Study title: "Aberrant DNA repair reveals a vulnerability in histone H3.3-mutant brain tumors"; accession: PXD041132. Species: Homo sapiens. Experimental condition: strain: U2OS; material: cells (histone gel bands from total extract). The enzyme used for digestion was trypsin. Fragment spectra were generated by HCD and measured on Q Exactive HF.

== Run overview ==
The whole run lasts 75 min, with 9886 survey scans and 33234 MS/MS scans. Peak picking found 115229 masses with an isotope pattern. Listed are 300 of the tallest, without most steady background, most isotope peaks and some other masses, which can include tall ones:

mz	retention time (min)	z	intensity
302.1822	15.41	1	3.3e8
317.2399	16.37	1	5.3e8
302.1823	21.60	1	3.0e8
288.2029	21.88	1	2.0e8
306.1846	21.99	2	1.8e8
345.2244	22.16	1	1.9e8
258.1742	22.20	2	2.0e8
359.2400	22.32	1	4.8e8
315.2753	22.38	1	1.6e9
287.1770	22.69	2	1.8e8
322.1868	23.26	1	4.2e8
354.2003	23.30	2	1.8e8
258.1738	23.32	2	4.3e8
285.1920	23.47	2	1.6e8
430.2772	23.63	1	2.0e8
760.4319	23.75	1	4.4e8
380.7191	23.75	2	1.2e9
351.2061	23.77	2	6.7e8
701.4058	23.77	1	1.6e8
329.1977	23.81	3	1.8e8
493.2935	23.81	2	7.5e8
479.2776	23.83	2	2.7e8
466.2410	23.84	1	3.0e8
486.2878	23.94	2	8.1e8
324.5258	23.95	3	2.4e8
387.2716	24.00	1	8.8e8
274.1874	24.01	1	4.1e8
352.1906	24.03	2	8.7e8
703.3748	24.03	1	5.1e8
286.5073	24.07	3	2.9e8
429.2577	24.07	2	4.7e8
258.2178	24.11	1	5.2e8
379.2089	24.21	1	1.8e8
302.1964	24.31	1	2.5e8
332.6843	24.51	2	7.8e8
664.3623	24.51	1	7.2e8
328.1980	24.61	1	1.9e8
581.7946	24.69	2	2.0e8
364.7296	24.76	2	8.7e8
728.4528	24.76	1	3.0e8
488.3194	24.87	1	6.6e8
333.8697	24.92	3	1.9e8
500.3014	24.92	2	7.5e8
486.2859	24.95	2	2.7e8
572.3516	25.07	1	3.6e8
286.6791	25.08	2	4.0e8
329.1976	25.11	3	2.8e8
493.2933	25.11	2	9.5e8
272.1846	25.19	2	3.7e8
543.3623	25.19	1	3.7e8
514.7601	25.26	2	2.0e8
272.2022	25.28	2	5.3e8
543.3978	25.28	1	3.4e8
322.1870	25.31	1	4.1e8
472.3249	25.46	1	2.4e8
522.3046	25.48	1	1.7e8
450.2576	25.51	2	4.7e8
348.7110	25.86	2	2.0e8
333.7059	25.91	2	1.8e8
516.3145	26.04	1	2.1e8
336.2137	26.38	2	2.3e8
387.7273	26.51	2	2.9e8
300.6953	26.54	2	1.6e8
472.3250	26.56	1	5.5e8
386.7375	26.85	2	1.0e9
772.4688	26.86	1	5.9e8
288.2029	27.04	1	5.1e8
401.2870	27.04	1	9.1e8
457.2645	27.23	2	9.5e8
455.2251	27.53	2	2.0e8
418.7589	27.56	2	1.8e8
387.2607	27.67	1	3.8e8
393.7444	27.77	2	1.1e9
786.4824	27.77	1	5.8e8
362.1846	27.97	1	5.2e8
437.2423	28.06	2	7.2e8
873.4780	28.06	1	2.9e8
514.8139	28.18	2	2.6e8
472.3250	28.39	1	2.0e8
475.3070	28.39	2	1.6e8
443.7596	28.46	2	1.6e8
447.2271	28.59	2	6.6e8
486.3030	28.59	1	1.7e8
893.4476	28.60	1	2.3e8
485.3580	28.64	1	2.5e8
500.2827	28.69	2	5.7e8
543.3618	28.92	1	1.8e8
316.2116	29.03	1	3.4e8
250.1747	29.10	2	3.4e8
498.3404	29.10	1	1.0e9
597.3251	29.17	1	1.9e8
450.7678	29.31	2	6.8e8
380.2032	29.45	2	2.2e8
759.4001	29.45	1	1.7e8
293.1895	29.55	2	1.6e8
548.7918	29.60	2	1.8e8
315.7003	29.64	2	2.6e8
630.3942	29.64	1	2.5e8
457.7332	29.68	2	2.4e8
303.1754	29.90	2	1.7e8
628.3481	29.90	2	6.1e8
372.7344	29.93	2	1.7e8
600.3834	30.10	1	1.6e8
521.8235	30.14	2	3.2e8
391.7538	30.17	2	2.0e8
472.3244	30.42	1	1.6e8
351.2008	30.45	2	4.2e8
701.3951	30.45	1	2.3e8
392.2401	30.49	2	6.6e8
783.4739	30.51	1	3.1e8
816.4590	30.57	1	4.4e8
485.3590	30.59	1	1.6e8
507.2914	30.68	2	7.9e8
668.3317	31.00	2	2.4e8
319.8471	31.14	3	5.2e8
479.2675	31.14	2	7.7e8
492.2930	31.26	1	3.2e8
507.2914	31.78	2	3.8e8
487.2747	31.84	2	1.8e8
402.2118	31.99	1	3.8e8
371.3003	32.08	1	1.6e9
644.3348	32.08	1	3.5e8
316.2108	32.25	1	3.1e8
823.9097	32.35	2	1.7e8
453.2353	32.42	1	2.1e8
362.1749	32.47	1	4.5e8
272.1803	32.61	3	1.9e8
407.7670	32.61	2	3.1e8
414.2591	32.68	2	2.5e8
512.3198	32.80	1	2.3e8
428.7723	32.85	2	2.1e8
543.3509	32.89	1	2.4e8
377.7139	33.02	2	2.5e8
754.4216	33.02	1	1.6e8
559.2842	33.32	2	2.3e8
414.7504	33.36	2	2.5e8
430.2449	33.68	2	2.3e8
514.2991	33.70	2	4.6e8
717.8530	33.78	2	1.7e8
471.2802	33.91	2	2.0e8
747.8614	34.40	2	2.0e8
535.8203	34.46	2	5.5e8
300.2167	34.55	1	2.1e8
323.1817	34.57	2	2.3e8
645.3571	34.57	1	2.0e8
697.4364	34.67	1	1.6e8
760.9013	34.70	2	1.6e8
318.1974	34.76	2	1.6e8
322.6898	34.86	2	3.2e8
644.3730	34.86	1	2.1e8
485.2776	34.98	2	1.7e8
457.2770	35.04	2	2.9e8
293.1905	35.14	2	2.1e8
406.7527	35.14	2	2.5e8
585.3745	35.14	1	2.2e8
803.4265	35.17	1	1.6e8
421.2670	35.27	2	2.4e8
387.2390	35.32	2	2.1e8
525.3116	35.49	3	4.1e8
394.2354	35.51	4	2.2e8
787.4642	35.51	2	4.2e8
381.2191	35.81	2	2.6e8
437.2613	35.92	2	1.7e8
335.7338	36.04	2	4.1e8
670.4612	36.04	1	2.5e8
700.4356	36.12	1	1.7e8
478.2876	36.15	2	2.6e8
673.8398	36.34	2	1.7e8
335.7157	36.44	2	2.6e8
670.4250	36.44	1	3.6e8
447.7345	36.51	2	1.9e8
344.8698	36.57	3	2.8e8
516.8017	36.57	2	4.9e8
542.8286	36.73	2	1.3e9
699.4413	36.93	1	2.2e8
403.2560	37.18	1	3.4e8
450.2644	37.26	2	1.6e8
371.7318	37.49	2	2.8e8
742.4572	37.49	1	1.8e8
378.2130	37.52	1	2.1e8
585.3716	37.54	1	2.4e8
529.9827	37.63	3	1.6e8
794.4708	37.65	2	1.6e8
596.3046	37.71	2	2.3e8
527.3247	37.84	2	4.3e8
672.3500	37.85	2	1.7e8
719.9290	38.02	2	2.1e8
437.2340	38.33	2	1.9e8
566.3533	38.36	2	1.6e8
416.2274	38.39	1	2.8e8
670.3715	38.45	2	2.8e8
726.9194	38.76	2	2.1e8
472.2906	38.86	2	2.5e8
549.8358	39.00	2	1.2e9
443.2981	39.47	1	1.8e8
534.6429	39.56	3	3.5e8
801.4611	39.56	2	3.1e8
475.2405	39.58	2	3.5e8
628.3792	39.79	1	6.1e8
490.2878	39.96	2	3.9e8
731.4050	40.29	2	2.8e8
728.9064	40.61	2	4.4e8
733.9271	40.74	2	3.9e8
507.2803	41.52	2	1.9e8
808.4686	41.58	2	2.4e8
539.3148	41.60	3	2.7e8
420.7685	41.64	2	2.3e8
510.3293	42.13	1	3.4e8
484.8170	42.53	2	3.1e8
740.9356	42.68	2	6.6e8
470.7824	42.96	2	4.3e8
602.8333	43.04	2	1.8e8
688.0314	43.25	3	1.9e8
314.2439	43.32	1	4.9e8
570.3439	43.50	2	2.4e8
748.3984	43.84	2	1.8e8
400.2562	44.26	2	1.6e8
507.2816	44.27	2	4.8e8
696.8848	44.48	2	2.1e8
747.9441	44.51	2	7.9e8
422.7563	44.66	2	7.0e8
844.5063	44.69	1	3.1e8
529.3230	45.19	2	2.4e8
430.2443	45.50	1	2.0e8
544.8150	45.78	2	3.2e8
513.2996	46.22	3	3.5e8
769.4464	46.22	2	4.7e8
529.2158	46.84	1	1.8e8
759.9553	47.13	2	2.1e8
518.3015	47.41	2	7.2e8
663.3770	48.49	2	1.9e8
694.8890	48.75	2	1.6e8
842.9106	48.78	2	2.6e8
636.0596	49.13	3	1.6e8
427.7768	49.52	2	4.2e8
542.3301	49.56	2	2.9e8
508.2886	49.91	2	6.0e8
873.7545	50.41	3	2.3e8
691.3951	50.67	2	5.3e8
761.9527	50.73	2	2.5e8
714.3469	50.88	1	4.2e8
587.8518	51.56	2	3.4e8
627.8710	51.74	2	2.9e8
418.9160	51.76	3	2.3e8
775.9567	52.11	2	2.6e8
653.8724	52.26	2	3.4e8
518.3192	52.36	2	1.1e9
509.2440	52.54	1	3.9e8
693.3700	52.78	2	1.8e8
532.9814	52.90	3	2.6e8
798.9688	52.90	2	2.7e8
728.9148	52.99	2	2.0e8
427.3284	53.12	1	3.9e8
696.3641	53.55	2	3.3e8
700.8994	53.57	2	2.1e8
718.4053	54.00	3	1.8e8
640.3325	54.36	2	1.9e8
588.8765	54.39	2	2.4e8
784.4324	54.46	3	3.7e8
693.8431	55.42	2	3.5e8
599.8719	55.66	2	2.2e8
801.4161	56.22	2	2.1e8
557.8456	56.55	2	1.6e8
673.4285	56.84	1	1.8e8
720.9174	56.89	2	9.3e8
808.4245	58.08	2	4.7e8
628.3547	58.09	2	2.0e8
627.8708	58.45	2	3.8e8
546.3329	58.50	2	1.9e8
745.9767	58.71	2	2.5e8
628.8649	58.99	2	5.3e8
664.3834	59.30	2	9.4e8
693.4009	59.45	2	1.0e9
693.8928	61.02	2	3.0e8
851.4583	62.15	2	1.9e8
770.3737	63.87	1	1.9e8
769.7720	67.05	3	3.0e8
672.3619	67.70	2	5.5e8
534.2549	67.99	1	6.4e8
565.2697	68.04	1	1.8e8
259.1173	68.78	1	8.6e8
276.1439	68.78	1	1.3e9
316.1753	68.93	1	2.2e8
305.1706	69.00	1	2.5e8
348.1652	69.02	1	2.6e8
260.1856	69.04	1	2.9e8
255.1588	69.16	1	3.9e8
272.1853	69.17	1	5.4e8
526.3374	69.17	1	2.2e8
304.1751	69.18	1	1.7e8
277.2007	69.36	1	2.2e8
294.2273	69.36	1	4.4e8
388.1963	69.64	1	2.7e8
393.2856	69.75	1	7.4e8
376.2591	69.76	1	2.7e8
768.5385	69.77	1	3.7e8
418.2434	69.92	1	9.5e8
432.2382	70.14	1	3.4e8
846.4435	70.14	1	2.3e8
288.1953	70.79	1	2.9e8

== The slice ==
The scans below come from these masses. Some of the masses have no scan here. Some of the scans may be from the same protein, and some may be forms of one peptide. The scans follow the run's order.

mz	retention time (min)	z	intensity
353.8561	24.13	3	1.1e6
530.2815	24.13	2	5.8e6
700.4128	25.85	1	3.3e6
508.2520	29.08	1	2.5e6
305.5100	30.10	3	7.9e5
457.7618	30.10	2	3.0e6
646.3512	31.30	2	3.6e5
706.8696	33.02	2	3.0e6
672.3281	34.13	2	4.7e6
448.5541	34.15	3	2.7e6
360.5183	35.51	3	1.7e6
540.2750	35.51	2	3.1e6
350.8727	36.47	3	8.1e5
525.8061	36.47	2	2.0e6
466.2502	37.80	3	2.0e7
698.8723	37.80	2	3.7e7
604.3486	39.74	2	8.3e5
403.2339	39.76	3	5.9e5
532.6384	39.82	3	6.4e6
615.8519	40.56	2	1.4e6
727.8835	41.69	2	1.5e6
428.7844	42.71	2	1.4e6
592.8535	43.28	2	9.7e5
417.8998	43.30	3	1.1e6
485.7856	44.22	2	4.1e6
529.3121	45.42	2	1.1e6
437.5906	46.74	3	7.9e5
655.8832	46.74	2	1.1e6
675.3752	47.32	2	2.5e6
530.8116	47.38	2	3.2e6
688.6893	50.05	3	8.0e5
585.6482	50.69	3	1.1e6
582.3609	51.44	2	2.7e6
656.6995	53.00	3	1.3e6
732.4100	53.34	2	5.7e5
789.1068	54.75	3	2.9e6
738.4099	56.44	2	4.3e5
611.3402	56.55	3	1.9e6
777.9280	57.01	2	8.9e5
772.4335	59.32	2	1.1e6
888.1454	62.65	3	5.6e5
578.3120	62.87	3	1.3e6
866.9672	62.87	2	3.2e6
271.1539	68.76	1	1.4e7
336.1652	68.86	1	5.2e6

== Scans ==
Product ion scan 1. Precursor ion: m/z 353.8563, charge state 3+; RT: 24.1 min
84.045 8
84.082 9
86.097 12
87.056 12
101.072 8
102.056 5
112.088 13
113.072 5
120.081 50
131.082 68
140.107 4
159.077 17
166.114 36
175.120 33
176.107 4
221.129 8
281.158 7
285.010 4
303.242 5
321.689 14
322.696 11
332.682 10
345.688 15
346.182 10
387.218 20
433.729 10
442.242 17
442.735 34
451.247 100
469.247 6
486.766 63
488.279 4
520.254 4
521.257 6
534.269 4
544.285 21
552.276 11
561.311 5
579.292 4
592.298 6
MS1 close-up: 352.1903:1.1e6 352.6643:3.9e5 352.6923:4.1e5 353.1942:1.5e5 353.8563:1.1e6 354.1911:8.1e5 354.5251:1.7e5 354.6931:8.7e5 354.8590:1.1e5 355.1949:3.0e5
Ions assigned:
175.120,y1
488.279,y3
322.696,y4^2
387.218,y5^2
451.247,y6^2
486.766,y7^2
159.077,b2
442.242,y6-18^2
442.735,y6-17^2
131.082,a2
84.045,imm(E-18)
101.072,imm(Q)
102.056,imm(E)
112.088,imm(R-17)
Putative peptide: SAQERK(prop)ER (good, 90%)

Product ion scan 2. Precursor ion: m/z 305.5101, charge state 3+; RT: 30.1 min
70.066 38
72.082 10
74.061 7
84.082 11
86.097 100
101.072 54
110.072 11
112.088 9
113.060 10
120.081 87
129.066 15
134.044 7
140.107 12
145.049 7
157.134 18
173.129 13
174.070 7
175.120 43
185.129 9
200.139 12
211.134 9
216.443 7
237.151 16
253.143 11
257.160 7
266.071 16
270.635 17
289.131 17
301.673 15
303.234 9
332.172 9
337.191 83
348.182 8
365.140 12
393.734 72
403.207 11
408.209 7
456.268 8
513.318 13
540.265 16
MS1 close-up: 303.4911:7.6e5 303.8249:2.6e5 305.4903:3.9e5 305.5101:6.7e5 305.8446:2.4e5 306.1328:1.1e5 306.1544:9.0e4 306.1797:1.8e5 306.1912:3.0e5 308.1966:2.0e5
Ions assigned:
175.120,y1
237.151,y4^2
301.673,y5^2
337.191,y6^2
393.734,y7^2
129.066,b2
456.268,y4-17
101.072,a2
157.134,internal AL-28
185.129,internal AL
86.097,imm(L/I)
112.088,imm(R-17)
Putative peptide: GALAEAARR (firm, 99%)

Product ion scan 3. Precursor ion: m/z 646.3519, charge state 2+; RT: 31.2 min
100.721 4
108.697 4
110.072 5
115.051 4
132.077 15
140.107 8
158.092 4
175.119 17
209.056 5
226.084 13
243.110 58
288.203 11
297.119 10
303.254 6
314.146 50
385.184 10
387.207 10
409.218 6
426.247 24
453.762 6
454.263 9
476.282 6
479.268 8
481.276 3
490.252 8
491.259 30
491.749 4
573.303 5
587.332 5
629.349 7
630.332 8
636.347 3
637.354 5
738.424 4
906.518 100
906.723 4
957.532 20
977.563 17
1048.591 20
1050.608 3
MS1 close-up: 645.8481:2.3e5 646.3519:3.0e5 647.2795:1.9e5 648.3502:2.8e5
Ions assigned:
175.119,y1
426.247,y4
738.424,y6
906.518,y8
453.762,y8^2
977.563,y9
1048.591,y10
243.110,b2
314.146,b3
385.184,b4
158.092,y1-17
409.218,y4-17
226.084,b2-17
297.119,b3-17
481.276,internal PAQK(prop)
454.263,y8^2 isotope
Putative peptide: NQAAPAQK(prop)PPGR selected as M+1 (good, 90%)

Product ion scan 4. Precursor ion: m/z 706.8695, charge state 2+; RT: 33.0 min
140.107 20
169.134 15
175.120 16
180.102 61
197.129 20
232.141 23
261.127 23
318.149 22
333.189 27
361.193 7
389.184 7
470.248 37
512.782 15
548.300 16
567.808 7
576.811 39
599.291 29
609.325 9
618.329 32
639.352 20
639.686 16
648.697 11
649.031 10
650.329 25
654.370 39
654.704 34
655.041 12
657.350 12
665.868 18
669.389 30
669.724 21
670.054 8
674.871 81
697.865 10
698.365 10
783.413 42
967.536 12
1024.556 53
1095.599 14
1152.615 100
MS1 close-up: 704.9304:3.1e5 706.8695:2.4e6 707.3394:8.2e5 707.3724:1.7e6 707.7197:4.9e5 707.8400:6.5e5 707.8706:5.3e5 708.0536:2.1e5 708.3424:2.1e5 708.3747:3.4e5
Ions assigned:
175.120,y1
232.141,y2
333.189,y3
470.248,y4
599.291,y5
783.413,y6
967.536,y7
1024.556,y8
512.782,y8^2
1095.599,y9
548.300,y9^2
1152.615,y10
576.811,y10^2
650.329,y11^2
261.127,b2
318.149,b3
389.184,b4
567.808,y10-18^2
618.329,y11-64^2
197.129,b2-64
361.193,a4
674.871,precursor-64^2
697.865,precursor-18^2
698.365,precursor-17^2
Putative peptide: LM(ox)GAGK(prop)K(prop)EHTGR (good, 90%)

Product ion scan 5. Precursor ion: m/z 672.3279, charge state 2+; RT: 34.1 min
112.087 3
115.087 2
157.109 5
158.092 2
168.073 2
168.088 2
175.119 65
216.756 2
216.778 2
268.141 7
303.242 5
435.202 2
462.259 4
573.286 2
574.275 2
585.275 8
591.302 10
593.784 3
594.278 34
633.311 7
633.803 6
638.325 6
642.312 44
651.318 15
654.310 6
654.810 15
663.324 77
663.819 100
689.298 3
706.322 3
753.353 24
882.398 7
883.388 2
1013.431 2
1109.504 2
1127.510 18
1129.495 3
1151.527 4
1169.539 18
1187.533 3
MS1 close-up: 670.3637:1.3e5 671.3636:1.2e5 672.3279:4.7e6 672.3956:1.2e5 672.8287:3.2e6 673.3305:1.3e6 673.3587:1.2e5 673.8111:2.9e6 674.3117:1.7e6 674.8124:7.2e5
Ions assigned:
175.119,y1
462.259,y3
591.302,y4
706.322,y5
268.141,b2
638.325,b5
753.353,b6
882.398,b7
1013.431,b8
1169.539,b9
585.275,b9^2
157.109,y1-18
158.092,y1-17
573.286,y4-18
574.275,y4-17
689.298,y5-17
1151.527,b9-18
663.324,precursor-18^2
663.819,precursor-17^2
112.087,imm(R-17)
Putative peptide: (pyro)-QRLQEDEMRR (firm, 99%)

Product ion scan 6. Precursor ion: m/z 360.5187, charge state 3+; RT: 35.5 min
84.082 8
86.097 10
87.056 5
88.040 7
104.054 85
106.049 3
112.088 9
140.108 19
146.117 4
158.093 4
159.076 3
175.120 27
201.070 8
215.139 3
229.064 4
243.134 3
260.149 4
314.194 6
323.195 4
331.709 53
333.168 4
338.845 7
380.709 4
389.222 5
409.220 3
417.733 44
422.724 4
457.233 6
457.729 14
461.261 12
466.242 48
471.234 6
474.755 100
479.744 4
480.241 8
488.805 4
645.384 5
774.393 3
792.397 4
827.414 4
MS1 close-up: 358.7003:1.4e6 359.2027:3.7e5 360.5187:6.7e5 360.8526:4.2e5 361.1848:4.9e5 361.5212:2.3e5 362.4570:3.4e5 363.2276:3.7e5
Ions assigned:
175.120,y1
331.709,y4^2
389.222,y5^2
417.733,y6^2
474.755,y7^2
158.093,y1-17
314.194,y2-17
461.261,y3-17
645.384,y4-17
323.195,y4-17^2
380.709,y5-17^2
409.220,y6-17^2
466.242,y7-17^2
229.064,b2-17
87.056,imm(N)
88.040,imm(D)
104.054,imm(M)
112.088,imm(R-17)
Putative peptide: MNGDK(prop)FRR (good, 90%)

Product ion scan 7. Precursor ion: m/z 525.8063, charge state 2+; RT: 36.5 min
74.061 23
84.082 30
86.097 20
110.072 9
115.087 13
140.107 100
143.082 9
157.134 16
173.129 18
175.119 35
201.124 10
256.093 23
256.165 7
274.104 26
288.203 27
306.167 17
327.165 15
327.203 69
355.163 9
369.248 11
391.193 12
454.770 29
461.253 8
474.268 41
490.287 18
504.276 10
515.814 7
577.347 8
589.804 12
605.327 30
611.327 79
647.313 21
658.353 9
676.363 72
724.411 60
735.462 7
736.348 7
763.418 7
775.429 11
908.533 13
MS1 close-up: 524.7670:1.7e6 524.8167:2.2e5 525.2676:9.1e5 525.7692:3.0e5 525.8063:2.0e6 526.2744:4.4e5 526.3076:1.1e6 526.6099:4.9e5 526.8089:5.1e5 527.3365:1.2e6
Ions assigned:
175.119,y1
288.203,y2
474.268,y4
611.327,y5
306.167,y5^2
724.411,y6
908.533,y7
454.770,y7^2
490.287,y8^2
143.082,b2
327.203,b3
577.347,b5
763.418,b7
115.087,a2
256.165,internal AK(prop)
369.248,internal AK(prop)L
86.097,imm(L/I)
110.072,imm(H)
Putative peptide: AAK(prop)LHGELR (good, 90%)

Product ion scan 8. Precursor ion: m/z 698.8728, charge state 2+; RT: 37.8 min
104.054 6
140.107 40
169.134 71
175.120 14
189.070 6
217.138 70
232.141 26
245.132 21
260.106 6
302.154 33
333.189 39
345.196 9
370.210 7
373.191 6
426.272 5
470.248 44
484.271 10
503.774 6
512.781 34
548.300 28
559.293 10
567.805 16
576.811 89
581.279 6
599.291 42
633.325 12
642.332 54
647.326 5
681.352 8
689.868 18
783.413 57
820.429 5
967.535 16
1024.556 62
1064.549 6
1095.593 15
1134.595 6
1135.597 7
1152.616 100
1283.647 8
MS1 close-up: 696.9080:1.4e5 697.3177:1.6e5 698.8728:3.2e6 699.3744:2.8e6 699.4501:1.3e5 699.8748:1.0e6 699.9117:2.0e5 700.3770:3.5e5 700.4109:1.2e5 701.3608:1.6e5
Against scan 4, this peptide measures about 15.99 Da lighter. Shared peaks include scan 4's y6, y7, y8, y8^2, y9, y9^2, y10 and y10^2. Shifted by that mass, divided by the ion's charge: scan 4's b2 to 245.132, b3 to 302.154, b4 to 373.191, y11^2 to 642.332.
Ions assigned:
175.120,y1
232.141,y2
333.189,y3
470.248,y4
599.291,y5
783.413,y6
967.535,y7
484.271,y7^2
1024.556,y8
512.781,y8^2
1095.593,y9
548.300,y9^2
1152.616,y10
576.811,y10^2
1283.647,y11
642.332,y11^2
245.132,b2
302.154,b3
373.191,b4
1064.549,b9
581.279,y5-18
503.774,y8-18^2
1134.595,y10-18
1135.597,y10-17
567.805,y10-18^2
633.325,y11-18^2
217.138,a2
345.196,a4
689.868,precursor-18^2
189.070,internal MG
260.106,internal MGA
370.210,internal GAGK(prop)
426.272,internal GK(prop)K(prop)
104.054,imm(M)
Putative peptide: LMGAGK(prop)K(prop)EHTGR (good, 90%)

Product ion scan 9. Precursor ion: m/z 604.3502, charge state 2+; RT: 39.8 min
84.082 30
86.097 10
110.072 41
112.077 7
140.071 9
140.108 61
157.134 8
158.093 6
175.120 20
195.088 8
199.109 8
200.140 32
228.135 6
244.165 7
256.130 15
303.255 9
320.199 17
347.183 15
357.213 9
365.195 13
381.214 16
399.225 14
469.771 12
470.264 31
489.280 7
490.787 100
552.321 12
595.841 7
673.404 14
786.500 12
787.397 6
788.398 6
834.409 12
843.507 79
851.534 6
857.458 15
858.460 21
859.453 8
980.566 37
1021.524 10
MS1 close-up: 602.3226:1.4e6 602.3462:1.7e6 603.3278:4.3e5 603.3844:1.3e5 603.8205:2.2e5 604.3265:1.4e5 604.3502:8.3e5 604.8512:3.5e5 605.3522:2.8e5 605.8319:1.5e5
Ions assigned:
175.120,y1
489.280,y4
673.404,y5
843.507,y7
980.566,y8
490.787,y8^2
228.135,b2
365.195,b3
158.093,y1-17
347.183,b3-18
200.140,a2
595.841,precursor-17^2
195.088,internal HG
86.097,imm(L/I)
110.072,imm(H)
Putative peptide: NIHGLK(prop)VNTR (good, 90%)

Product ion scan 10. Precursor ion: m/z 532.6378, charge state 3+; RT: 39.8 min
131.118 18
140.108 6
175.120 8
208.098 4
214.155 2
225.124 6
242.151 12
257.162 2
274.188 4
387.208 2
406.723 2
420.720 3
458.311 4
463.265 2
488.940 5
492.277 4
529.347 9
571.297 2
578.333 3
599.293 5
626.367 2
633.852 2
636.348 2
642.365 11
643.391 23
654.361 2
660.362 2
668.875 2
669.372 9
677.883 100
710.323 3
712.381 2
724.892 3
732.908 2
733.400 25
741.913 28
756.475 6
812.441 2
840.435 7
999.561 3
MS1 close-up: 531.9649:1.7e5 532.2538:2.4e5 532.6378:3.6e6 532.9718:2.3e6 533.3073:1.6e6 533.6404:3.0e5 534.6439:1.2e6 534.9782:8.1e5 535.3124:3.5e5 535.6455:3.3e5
Ions assigned:
175.120,y1
274.188,y2
458.311,y3
529.347,y4
643.391,y5
756.475,y6
999.561,y8
578.333,y9^2
642.365,y10^2
677.883,y11^2
741.913,y12^2
242.151,b2
840.435,b7
420.720,b7^2
257.162,y2-17
626.367,y5-17
633.852,y10-17^2
668.875,y11-18^2
669.372,y11-17^2
732.908,y12-18^2
733.400,y12-17^2
225.124,b2-17
214.155,a2
812.441,a7
Putative peptide: LQAQRNELNAK(prop)VR (good, 90%)

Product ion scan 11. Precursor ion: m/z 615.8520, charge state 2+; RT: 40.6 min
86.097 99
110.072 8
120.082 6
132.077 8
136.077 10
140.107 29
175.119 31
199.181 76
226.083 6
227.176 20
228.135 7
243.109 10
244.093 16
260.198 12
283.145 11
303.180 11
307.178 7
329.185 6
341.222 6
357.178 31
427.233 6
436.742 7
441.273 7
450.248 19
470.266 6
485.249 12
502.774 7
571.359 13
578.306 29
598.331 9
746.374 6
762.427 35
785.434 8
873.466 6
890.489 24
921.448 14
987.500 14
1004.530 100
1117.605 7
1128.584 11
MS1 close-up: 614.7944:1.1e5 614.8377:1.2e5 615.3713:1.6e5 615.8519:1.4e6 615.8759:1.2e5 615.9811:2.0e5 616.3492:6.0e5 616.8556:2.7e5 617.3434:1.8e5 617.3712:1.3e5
Ions assigned:
175.119,y1
303.180,y2
450.248,y3
578.306,y4
762.427,y5
890.489,y6
1004.530,y7
502.774,y7^2
1117.605,y8
227.176,b2
341.222,b3
873.466,y6-17
987.500,y7-17
199.181,a2
228.135,internal IN
243.109,internal NQ
427.233,internal NQK(prop)
86.097,imm(L/I)
120.082,imm(F)
Putative peptide: IINQK(prop)QFQR (good, 90%)

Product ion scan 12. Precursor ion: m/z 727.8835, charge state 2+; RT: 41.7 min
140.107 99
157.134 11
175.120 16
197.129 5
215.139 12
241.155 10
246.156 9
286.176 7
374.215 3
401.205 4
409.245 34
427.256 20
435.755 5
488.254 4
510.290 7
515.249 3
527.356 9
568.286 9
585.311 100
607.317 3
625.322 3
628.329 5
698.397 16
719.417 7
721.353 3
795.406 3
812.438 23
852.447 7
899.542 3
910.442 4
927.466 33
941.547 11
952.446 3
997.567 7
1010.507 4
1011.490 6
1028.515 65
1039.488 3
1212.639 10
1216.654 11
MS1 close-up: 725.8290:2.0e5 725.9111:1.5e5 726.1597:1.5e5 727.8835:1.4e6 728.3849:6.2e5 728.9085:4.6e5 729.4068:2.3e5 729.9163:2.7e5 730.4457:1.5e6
Ions assigned:
175.120,y1
246.156,y2
374.215,y3
488.254,y4
585.311,y5
698.397,y6
812.438,y7
927.466,y8
1028.515,y9
1212.639,y10
427.256,b3
568.286,y5-17
795.406,y7-17
910.442,y8-17
1010.507,y9-18
1011.490,y9-17
409.245,b3-18
510.290,b4-18
625.322,b5-18
852.447,b7-18
215.139,a2
286.176,internal K(prop)T
401.205,internal K(prop)TD
515.249,internal K(prop)TDN
Putative peptide: ELK(prop)TDNLPNQAR (good, 90%)

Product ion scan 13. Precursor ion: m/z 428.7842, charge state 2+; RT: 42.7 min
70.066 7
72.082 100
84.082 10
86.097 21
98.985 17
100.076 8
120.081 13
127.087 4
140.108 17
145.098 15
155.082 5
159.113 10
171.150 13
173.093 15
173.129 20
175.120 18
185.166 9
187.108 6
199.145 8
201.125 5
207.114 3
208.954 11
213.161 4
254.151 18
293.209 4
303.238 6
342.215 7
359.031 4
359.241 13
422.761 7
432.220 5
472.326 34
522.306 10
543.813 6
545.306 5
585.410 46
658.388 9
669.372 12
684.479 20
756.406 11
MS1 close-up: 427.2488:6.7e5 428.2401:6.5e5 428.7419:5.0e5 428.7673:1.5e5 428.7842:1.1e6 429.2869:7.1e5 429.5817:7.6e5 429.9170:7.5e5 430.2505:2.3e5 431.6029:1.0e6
Ions assigned:
175.120,y1
359.241,y2
472.326,y3
585.410,y4
293.209,y4^2
684.479,y5
173.093,b2
342.215,y2-17
155.082,b2-18
254.151,b3-18
145.098,a2
173.129,internal TV-28
185.166,internal VL-28
201.125,internal TV
213.161,internal VL
72.082,imm(V)
86.097,imm(L/I)
Putative peptide: ATVLIK(prop)R (good, 90%)

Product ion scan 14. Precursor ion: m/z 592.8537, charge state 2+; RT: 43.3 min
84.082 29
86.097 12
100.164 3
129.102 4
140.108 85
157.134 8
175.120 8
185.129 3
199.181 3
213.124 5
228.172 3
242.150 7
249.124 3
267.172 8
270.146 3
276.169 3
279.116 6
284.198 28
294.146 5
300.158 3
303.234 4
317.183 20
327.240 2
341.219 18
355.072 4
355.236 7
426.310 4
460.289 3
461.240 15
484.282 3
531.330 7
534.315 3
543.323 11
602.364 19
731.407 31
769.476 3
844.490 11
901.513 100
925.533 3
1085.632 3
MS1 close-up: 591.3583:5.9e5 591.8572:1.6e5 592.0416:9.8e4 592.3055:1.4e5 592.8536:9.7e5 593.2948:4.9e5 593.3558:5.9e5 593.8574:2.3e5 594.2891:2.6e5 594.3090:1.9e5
Ions assigned:
175.120,y1
276.169,y2
460.289,y3
531.330,y4
602.364,y5
731.407,y6
844.490,y7
901.513,y8
1085.632,y9
543.323,y9^2
284.198,b2
341.219,b3
534.315,y9-18^2
267.172,b2-17
242.150,internal K(prop)G
300.158,internal GIE
355.236,internal K(prop)GI
484.282,internal K(prop)GIE
86.097,imm(L/I)
Putative peptide: VK(prop)GIEAAK(prop)TR (good, 90%)

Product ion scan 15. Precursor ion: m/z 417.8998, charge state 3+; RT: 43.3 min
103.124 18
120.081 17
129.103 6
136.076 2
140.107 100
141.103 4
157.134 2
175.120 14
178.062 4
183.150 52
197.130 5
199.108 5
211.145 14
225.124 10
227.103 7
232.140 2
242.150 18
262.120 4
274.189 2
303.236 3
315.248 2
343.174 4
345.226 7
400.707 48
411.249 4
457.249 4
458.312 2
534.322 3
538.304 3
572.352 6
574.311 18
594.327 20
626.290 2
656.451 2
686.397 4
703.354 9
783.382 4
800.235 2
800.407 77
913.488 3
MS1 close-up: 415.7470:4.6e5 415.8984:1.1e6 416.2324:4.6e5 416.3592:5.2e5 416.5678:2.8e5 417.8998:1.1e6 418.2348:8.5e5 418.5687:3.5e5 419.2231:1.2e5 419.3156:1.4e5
Ions assigned:
175.120,y1
274.189,y2
411.249,y3
574.311,y4
703.354,y5
800.407,y6
400.707,y6^2
913.488,y7
457.249,y7^2
242.150,b2
343.174,y5-18^2
783.382,y6-17
225.124,b2-17
183.150,internal PL-28
199.108,internal PE-28
211.145,internal PL
227.103,internal PE
136.076,imm(Y)
Putative peptide: GK(prop)PLPEYHVR (good, 90%)

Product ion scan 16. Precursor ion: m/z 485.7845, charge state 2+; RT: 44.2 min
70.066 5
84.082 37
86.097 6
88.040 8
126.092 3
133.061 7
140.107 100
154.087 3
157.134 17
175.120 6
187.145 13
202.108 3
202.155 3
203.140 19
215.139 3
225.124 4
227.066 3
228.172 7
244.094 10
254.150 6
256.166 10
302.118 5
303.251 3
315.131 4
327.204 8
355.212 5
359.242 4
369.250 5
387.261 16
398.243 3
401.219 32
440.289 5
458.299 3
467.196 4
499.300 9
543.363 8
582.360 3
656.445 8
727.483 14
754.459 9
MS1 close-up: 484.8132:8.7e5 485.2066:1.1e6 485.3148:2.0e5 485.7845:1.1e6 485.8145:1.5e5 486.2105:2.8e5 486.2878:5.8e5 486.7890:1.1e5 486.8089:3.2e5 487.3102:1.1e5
Ions assigned:
175.120,y1
359.242,y3
543.363,y4
656.445,y5
727.483,y6
244.094,b2
315.131,b3
227.066,b2-17
88.040,a1
86.097,imm(L/I)
Putative peptide: DQALK(prop)ALR (good, 85%)

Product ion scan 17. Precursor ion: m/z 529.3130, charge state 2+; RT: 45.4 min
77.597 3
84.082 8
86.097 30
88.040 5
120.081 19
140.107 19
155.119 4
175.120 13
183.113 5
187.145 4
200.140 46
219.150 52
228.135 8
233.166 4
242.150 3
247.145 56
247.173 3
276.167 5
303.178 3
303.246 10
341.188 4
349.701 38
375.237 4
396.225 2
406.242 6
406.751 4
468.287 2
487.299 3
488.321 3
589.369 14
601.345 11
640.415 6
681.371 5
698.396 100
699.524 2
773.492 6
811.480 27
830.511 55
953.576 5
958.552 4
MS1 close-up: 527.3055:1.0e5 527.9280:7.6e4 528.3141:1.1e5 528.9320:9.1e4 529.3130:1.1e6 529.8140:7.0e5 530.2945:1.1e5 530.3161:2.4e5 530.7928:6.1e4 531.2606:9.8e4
Ions assigned:
175.120,y1
303.178,y2
487.299,y3
601.345,y4
698.396,y5
349.701,y5^2
811.480,y6
406.242,y6^2
958.552,y7
247.145,b2
681.371,y5-17
341.188,y5-17^2
219.150,a2
396.225,internal PNK(prop)
86.097,imm(L/I)
120.081,imm(F)
Putative peptide: VFLPNK(prop)QR (good, 90%)

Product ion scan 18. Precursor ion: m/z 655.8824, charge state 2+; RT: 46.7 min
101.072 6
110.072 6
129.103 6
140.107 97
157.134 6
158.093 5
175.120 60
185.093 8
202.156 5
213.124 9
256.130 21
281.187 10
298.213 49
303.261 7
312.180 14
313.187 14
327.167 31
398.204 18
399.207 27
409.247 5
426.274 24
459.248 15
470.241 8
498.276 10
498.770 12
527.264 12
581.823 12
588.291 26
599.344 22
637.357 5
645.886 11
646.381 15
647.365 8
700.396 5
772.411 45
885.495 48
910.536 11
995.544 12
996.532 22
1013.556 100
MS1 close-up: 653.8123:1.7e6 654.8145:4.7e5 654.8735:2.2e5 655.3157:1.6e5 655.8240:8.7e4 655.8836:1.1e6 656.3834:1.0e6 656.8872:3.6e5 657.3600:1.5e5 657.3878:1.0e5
Ions assigned:
175.120,y1
312.180,y2
459.248,y3
588.291,y4
772.411,y5
885.495,y6
1013.556,y7
599.344,y8^2
298.213,b2
426.274,b3
158.093,y1-17
995.544,y7-18
996.532,y7-17
498.276,y7-18^2
498.770,y7-17^2
281.187,b2-17
409.247,b3-17
313.187,internal K(prop)Q
101.072,imm(Q)
110.072,imm(H)
Putative peptide: LK(prop)QIK(prop)EFHR (good, 90%)

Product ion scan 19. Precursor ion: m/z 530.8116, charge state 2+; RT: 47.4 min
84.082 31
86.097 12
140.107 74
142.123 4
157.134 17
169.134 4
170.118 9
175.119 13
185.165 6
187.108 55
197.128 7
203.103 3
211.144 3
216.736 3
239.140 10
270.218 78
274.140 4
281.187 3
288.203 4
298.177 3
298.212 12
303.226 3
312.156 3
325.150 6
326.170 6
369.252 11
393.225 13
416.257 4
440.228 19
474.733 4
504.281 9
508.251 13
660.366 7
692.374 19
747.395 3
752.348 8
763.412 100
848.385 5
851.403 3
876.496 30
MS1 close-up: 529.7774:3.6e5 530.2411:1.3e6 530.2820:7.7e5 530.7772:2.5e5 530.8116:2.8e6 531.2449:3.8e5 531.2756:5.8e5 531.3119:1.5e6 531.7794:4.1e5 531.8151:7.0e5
Ions assigned:
175.119,y1
393.225,y3
508.251,y4
692.374,y5
763.412,y6
876.496,y7
298.212,b2
369.252,b3
281.187,b2-17
157.134,a1
270.218,a2
86.097,imm(L/I)
Putative peptide: K(prop)LAK(prop)DFAR (good, 90%)

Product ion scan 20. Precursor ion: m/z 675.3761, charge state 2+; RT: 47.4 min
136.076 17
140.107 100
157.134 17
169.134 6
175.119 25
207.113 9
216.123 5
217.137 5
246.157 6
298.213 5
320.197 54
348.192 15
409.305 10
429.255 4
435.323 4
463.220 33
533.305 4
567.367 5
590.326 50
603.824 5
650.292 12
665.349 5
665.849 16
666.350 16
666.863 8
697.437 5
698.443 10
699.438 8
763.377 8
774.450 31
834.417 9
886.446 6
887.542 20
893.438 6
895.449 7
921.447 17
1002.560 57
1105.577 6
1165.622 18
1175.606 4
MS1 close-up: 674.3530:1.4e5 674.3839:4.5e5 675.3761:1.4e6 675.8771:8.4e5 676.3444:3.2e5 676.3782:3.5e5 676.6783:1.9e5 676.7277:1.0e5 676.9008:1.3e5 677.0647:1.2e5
Ions assigned:
175.119,y1
246.157,y2
533.305,y5
590.326,y6
774.450,y7
1002.560,y9
1165.622,y10
348.192,b2
463.220,b3
157.134,a1
320.197,a2
666.863,precursor-17^2
298.213,internal LK(prop)
136.076,imm(Y)
Putative peptide: K(prop)YDLK(prop)GSTVAR (good, 85%)

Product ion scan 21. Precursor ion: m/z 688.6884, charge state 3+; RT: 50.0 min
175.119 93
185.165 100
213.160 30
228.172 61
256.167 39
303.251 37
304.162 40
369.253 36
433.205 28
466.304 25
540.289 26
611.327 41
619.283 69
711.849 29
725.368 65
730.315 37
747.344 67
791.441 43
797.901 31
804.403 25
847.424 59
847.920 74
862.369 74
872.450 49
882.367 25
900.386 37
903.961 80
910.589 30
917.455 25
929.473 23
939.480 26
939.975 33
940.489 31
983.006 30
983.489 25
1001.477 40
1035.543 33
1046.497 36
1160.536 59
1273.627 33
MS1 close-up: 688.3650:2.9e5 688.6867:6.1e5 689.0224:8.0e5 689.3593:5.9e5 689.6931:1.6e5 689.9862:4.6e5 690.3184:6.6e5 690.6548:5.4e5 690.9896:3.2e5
Ions assigned:
175.119,y1
304.162,y2
433.205,y3
619.283,y4
747.344,y5
862.369,y6
1046.497,y7
1160.536,y8
1273.627,y9
797.901,y11^2
983.006,y14^2
213.160,b2
791.441,b6
730.315,y5-17
917.455,y13-18^2
872.450,b13-17^2
185.165,a2
Putative peptide: VLEQHK(prop)LNK(prop)DQWEER (good, 90%)

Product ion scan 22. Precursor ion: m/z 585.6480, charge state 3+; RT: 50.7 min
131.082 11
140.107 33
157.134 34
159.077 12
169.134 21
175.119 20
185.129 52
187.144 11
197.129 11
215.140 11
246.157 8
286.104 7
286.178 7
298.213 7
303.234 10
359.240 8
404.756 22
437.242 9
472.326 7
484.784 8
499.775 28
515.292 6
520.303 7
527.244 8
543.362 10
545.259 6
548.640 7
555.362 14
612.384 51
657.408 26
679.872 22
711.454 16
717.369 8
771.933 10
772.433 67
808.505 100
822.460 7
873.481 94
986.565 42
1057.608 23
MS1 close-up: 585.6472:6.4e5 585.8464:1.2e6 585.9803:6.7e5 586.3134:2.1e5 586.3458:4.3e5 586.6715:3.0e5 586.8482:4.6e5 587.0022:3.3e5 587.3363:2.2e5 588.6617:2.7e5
Ions assigned:
175.119,y1
555.362,y4
612.384,y5
711.454,y6
808.505,y7
404.756,y7^2
159.077,b2
545.259,b6
527.244,b6-18
131.082,a2
Putative peptide: SAADSISESVPVGPK(prop)VR (tentative, 40%)

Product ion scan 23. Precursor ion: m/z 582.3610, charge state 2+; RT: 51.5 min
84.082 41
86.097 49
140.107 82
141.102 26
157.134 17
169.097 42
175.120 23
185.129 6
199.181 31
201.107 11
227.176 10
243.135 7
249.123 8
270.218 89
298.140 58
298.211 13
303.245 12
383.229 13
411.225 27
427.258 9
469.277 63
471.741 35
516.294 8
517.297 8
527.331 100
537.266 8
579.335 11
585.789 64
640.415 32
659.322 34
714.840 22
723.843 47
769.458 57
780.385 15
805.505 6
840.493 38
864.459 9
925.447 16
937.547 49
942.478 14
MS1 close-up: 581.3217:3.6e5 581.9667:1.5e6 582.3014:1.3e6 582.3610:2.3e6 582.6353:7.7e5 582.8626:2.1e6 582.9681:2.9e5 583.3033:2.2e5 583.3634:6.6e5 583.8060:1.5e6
Ions assigned:
175.120,y1
527.331,y4
640.415,y5
769.458,y6
840.493,y7
937.547,y8
469.277,y8^2
227.176,b2
199.181,a2
298.140,internal PAE
411.225,internal LPAE
86.097,imm(L/I)
Putative peptide: LLPAELPAK(prop)R (good, 90%)

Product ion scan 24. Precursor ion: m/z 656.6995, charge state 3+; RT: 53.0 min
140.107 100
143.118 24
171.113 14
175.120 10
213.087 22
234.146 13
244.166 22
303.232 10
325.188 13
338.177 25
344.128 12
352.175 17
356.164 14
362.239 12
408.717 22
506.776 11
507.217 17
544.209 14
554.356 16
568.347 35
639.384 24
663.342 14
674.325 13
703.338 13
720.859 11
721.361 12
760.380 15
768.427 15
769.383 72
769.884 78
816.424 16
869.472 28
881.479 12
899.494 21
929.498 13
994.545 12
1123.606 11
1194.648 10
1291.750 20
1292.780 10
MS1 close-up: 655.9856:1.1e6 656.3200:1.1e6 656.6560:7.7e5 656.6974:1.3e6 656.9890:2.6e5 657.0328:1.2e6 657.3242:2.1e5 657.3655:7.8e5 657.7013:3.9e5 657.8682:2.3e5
Ions assigned:
244.166,y2
568.347,y5
639.384,y6
768.427,y7
869.472,y8
899.494,y16^2
171.113,b2
143.118,a2
325.188,internal PLN
703.338,internal PEEHPI
Putative peptide: VAPEEHPILLTEAPLNPK (good, 90%)

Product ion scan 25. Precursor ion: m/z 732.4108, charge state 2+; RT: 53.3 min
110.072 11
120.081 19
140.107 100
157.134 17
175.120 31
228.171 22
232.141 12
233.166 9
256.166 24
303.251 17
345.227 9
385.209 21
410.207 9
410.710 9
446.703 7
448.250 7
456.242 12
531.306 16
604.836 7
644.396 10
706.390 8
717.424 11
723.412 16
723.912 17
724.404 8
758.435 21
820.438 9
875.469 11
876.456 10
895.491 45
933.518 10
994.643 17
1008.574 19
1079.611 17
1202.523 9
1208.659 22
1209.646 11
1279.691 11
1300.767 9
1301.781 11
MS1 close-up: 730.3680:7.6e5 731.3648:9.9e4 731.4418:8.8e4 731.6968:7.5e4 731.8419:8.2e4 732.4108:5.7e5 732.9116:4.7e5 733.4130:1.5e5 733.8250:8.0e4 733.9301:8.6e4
Ions assigned:
175.120,y1
232.141,y2
345.227,y3
531.306,y4
644.396,y5
758.435,y6
895.491,y7
448.250,y7^2
1008.574,y8
1079.611,y9
1208.659,y10
604.836,y10^2
1279.691,y11
256.166,b2
385.209,b3
456.242,b4
706.390,b6
820.438,b7
933.518,b8
157.134,a1
228.171,a2
723.412,precursor-18^2
110.072,imm(H)
723.912,precursor-18^2 isotope
Putative peptide: K(prop)AEALHNIWLGR (fair, 80%) or (prop)-KAEALHNIWLGR (speculative, 10%)

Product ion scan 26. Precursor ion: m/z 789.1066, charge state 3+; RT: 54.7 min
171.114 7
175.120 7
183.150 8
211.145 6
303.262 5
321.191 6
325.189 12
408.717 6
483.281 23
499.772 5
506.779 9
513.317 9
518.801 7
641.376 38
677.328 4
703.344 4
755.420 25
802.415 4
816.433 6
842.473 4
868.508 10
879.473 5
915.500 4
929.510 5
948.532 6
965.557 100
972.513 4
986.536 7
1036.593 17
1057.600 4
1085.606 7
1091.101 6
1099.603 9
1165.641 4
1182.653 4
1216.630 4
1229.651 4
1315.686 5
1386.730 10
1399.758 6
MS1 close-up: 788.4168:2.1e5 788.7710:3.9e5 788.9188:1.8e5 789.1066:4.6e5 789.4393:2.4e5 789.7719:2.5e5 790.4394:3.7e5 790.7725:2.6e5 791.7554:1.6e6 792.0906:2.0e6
Compared with scan 24, the neutral mass is about 397.22 Da heavier. Recurring here: scan 24's b2. Shifted by that mass: that scan's y2 to 641.376 (y5 here), y5 to 965.557 (y8 here), y6 to 1036.593 (y9 here), y7 to 1165.641 (y10 here).
Ions assigned:
175.120,y1
641.376,y5
321.191,y5^2
755.420,y6
868.508,y7
965.557,y8
483.281,y8^2
1036.593,y9
518.801,y9^2
1165.641,y10
171.114,b2
986.536,b9
948.532,y8-17
1182.653,b11-18
183.150,internal PI-28
211.145,internal PI
325.189,internal PLN
703.344,internal PEEHPI
Putative peptide: VAPEEHPILLTEAPLNPK(prop)ANR (good, 90%)

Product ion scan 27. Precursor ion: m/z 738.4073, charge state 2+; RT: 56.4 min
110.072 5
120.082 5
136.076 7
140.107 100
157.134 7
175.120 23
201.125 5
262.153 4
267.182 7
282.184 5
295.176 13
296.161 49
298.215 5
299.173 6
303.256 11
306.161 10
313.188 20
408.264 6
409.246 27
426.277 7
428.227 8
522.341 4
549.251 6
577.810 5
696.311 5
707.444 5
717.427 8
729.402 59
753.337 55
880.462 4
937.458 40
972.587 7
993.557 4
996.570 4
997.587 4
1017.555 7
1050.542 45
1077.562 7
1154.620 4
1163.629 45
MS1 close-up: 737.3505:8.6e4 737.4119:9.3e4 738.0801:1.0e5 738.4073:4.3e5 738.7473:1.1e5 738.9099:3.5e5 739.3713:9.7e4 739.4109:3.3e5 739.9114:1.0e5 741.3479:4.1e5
Ions assigned:
175.120,y1
306.161,y2
549.251,y4
696.311,y5
753.337,y6
937.458,y7
1050.542,y8
1163.629,y9
313.188,b2
426.277,b3
295.176,b2-18
296.161,b2-17
408.264,b3-18
409.246,b3-17
729.402,precursor-18^2
298.215,internal K(prop)I
120.082,imm(F)
Putative peptide: QK(prop)ILK(prop)GFNEMR (good, 90%)

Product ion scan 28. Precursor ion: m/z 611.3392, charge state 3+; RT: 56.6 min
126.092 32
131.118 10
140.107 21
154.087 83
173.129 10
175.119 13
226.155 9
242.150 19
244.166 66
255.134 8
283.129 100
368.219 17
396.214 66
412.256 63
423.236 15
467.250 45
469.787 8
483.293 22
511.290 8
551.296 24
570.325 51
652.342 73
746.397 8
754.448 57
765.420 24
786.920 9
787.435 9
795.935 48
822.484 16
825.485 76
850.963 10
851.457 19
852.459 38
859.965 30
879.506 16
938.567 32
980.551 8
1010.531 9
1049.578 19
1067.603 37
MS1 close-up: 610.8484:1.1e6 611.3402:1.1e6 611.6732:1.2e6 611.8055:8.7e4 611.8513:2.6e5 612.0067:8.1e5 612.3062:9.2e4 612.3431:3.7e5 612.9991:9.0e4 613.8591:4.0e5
Ions assigned:
175.119,y1
423.236,y3
551.296,y4
652.342,y5
765.420,y6
852.459,y7
1010.531,y9
746.397,y13^2
795.935,y14^2
859.965,y15^2
242.150,b2
822.484,b7
879.506,b8
980.551,b9
850.963,y15-18^2
851.457,y15-17^2
1049.578,b10-18
Putative peptide: IQVRLPDGTSLTQTFR (firm, 99%)

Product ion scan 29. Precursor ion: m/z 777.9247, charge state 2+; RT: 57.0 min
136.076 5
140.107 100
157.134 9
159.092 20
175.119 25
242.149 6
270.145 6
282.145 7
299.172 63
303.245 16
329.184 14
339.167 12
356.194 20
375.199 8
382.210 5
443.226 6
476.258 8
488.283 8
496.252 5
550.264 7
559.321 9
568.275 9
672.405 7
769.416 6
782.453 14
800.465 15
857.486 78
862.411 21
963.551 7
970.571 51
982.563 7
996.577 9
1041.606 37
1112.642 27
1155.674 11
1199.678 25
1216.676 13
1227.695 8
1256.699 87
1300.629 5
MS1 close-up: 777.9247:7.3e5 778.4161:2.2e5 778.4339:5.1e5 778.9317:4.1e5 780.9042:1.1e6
Ions assigned:
175.119,y1
375.199,y3
488.283,y4
559.321,y5
672.405,y6
800.465,y8
857.486,y9
970.571,y10
1041.606,y11
1112.642,y12
1199.678,y13
1256.699,y14
299.172,b2
356.194,b3
443.226,b4
782.453,y8-18
282.145,b2-17
339.167,b3-17
496.252,b5-18
568.275,b6-17
769.416,precursor-17^2
242.149,internal K(prop)G
329.184,internal K(prop)GS
Putative peptide: NK(prop)GSAALGGALALAER (good, 90%)

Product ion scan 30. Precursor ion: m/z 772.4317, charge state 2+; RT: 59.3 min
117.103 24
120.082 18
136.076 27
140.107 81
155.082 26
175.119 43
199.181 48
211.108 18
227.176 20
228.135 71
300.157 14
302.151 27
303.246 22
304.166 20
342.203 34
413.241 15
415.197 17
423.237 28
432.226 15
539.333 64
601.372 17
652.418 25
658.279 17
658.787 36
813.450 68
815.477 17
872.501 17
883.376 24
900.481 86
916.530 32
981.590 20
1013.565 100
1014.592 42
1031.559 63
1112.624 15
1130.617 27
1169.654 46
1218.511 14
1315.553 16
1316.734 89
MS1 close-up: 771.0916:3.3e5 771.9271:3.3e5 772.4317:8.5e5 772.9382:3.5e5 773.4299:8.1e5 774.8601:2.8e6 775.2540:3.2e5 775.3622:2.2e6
Ions assigned:
175.119,y1
601.372,y4
813.450,y6
900.481,y7
1013.565,y8
1112.624,y9
1169.654,y10
1316.734,y11
228.135,b2
432.226,b4
211.108,b2-17
415.197,b4-17
304.166,internal FGV
120.082,imm(F)
Putative peptide: VQFGVLSPDELK(prop)R (good, 90%)

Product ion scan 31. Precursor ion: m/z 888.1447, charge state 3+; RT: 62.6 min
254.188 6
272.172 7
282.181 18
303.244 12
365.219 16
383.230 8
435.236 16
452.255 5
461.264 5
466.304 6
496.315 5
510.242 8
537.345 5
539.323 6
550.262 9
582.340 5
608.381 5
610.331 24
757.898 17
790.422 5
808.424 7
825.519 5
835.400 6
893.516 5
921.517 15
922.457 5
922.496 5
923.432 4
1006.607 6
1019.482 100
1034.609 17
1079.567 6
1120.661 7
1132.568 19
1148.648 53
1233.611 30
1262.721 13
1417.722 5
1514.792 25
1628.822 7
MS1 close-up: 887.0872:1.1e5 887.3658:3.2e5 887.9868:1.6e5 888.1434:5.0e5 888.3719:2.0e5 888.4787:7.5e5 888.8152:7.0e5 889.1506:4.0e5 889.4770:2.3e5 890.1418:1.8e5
Ions assigned:
272.172,y2
435.236,y3
550.262,y4
835.400,y7
1019.482,y9
510.242,y9^2
1132.568,y10
1233.611,y11
1417.722,y12
1514.792,y13
757.898,y13^2
1628.822,y14
610.331,b6
808.424,b8
921.517,b9
461.264,b9^2
1034.609,b10
1148.648,b11
790.422,b8-18
452.255,b9-18^2
582.340,a6
1006.607,a10
254.188,internal PK(prop)-28
282.181,internal PK(prop)
365.219,internal PK(prop)T-18
383.230,internal PK(prop)T
496.315,internal PK(prop)TL
539.323,internal PTLLN
Putative peptide: GRDPALPTLLNPK(prop)TLPSGLDDYPR (good, 90%)

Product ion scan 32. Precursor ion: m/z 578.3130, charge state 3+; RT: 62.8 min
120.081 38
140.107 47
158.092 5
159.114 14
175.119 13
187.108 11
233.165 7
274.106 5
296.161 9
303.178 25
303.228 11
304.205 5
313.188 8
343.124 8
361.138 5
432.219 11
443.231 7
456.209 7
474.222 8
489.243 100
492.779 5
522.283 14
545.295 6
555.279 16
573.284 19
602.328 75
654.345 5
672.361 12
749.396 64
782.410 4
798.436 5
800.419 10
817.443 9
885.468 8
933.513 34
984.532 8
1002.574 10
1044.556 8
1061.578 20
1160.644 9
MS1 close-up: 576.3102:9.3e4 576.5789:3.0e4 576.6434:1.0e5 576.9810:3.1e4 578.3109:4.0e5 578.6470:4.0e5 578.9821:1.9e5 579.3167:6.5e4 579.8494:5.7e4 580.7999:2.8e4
Ions assigned:
175.119,y1
303.178,y3
432.219,y4
489.243,y5
602.328,y6
749.396,y7
933.513,y8
1061.578,y9
1160.644,y10
817.443,y15^2
187.108,b2
573.284,b6
672.361,b7
800.419,b8
984.532,b9
492.779,b9^2
158.092,y1-17
1044.556,y9-17
522.283,y9-18^2
555.279,b6-18
654.345,b7-18
782.410,b8-18
159.114,a2
545.295,a6
274.106,internal GSE
313.188,internal QK(prop)
361.138,internal SGSE
120.081,imm(F)
Putative peptide: VSGSELVQK(prop)FIGEGAR (good, 90%)

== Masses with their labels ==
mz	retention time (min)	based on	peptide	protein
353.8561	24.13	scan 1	SAQERK(prop)ER	IMP4
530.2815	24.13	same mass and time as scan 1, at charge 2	SAQERK(prop)ER	IMP4
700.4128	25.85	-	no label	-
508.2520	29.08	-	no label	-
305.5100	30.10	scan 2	GALAEAARR	AKT1S1
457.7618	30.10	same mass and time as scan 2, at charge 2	GALAEAARR	AKT1S1
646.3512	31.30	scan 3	NQAAPAQK(prop)PPGR selected as M+1	EZHIP
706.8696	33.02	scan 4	LM(ox)GAGK(prop)K(prop)EHTGR	SMAP
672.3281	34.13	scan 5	(pyro)-QRLQEDEMRR	UBXN1
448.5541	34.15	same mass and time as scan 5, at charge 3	(pyro)-QRLQEDEMRR	UBXN1
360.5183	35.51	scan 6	MNGDK(prop)FRR	MAGT1
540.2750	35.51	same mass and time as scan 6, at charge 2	MNGDK(prop)FRR	MAGT1
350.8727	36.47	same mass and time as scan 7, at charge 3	AAK(prop)LHGELR	MOGS
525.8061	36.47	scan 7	AAK(prop)LHGELR	MOGS
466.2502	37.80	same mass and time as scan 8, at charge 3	LMGAGK(prop)K(prop)EHTGR	SMAP
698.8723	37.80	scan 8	LMGAGK(prop)K(prop)EHTGR	SMAP
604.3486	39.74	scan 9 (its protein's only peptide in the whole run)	NIHGLK(prop)VNTR	MAP2K5 (rests on one peptide)
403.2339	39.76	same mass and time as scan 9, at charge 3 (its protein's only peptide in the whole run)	NIHGLK(prop)VNTR	MAP2K5 (rests on one peptide)
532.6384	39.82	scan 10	LQAQRNELNAK(prop)VR	PSMC5
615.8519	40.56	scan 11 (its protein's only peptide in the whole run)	IINQK(prop)QFQR	ALDH3B1 (or a close relative) (rests on one peptide)
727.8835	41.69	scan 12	ELK(prop)TDNLPNQAR	PTBP3
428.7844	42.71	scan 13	ATVLIK(prop)R	C7orf25
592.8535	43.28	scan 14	VK(prop)GIEAAK(prop)TR	ZNF385A
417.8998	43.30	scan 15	GK(prop)PLPEYHVR	PRKDC
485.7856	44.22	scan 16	DQALK(prop)ALR	USP5
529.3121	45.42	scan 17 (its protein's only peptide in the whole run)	VFLPNK(prop)QR	BRAF (or a close relative) (rests on one peptide)
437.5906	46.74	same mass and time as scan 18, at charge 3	LK(prop)QIK(prop)EFHR	SF3A3
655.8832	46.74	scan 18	LK(prop)QIK(prop)EFHR	SF3A3
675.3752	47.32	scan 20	K(prop)YDLK(prop)GSTVAR	PIP4K2A (or a close relative)
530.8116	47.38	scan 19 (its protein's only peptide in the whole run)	K(prop)LAK(prop)DFAR	CCDC86 (rests on one peptide)
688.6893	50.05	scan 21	VLEQHK(prop)LNK(prop)DQWEER	MSN
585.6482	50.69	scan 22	SAADSISESVPVGPK(prop)VR (only a guess)	USP5, if the peptide is right
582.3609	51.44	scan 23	LLPAELPAK(prop)R	PRKDC
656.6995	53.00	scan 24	VAPEEHPILLTEAPLNPK	POTEE (or a close relative)
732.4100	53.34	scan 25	K(prop)AEALHNIWLGR (site uncertain)	C7orf25
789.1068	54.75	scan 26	VAPEEHPILLTEAPLNPK(prop)ANR	POTEE (or a close relative)
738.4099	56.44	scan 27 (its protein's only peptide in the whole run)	QK(prop)ILK(prop)GFNEMR	TRIM22 (rests on one peptide)
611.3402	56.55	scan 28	IQVRLPDGTSLTQTFR	UBXN1
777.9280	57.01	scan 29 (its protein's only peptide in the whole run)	NK(prop)GSAALGGALALAER	MZT2B (rests on one peptide)
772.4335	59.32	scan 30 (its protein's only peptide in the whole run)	VQFGVLSPDELK(prop)R	POLR2A (rests on one peptide)
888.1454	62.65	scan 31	GRDPALPTLLNPK(prop)TLPSGLDDYPR	MOGS
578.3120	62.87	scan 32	VSGSELVQK(prop)FIGEGAR	PSMC5
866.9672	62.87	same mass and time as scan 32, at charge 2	VSGSELVQK(prop)FIGEGAR	PSMC5
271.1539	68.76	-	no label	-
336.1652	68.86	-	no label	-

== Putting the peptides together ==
- Scans 5 and 28: 2 peptides of UBX domain-containing protein 1 (UBXN1, Q04323). These scans cover residues 136-145 and 216-231 of its 297 residues.
- Scans 7 and 31: 2 peptides of Mannosyl-oligosaccharide glucosidase (MOGS, Q13724). These scans cover residues 564-587 and 780-788 of its 837 residues.
- Scans 10 and 32: 2 peptides of 26S proteasome regulatory subunit 8 (PSMC5, P62195). These scans cover residues 45-57 and 214-229 of its 406 residues.
- Scans 13 and 25: 2 peptides of UPF0415 protein C7orf25 (C7orf25, Q9BPX7). These scans cover residues 123-134 and 327-333 of its 421 residues.
- Scans 15 and 23: 2 peptides of DNA-dependent protein kinase catalytic subunit (PRKDC, P78527). These scans cover residues 2900-2909 and 3709-3718 of its 4128 residues.
- Scans 24 and 26: 2 peptides of POTE ankyrin domain family member E (POTEE, Q6S8J3). These scans cover residues 796-816 of its 1075 residues. Each could also come from a close relative.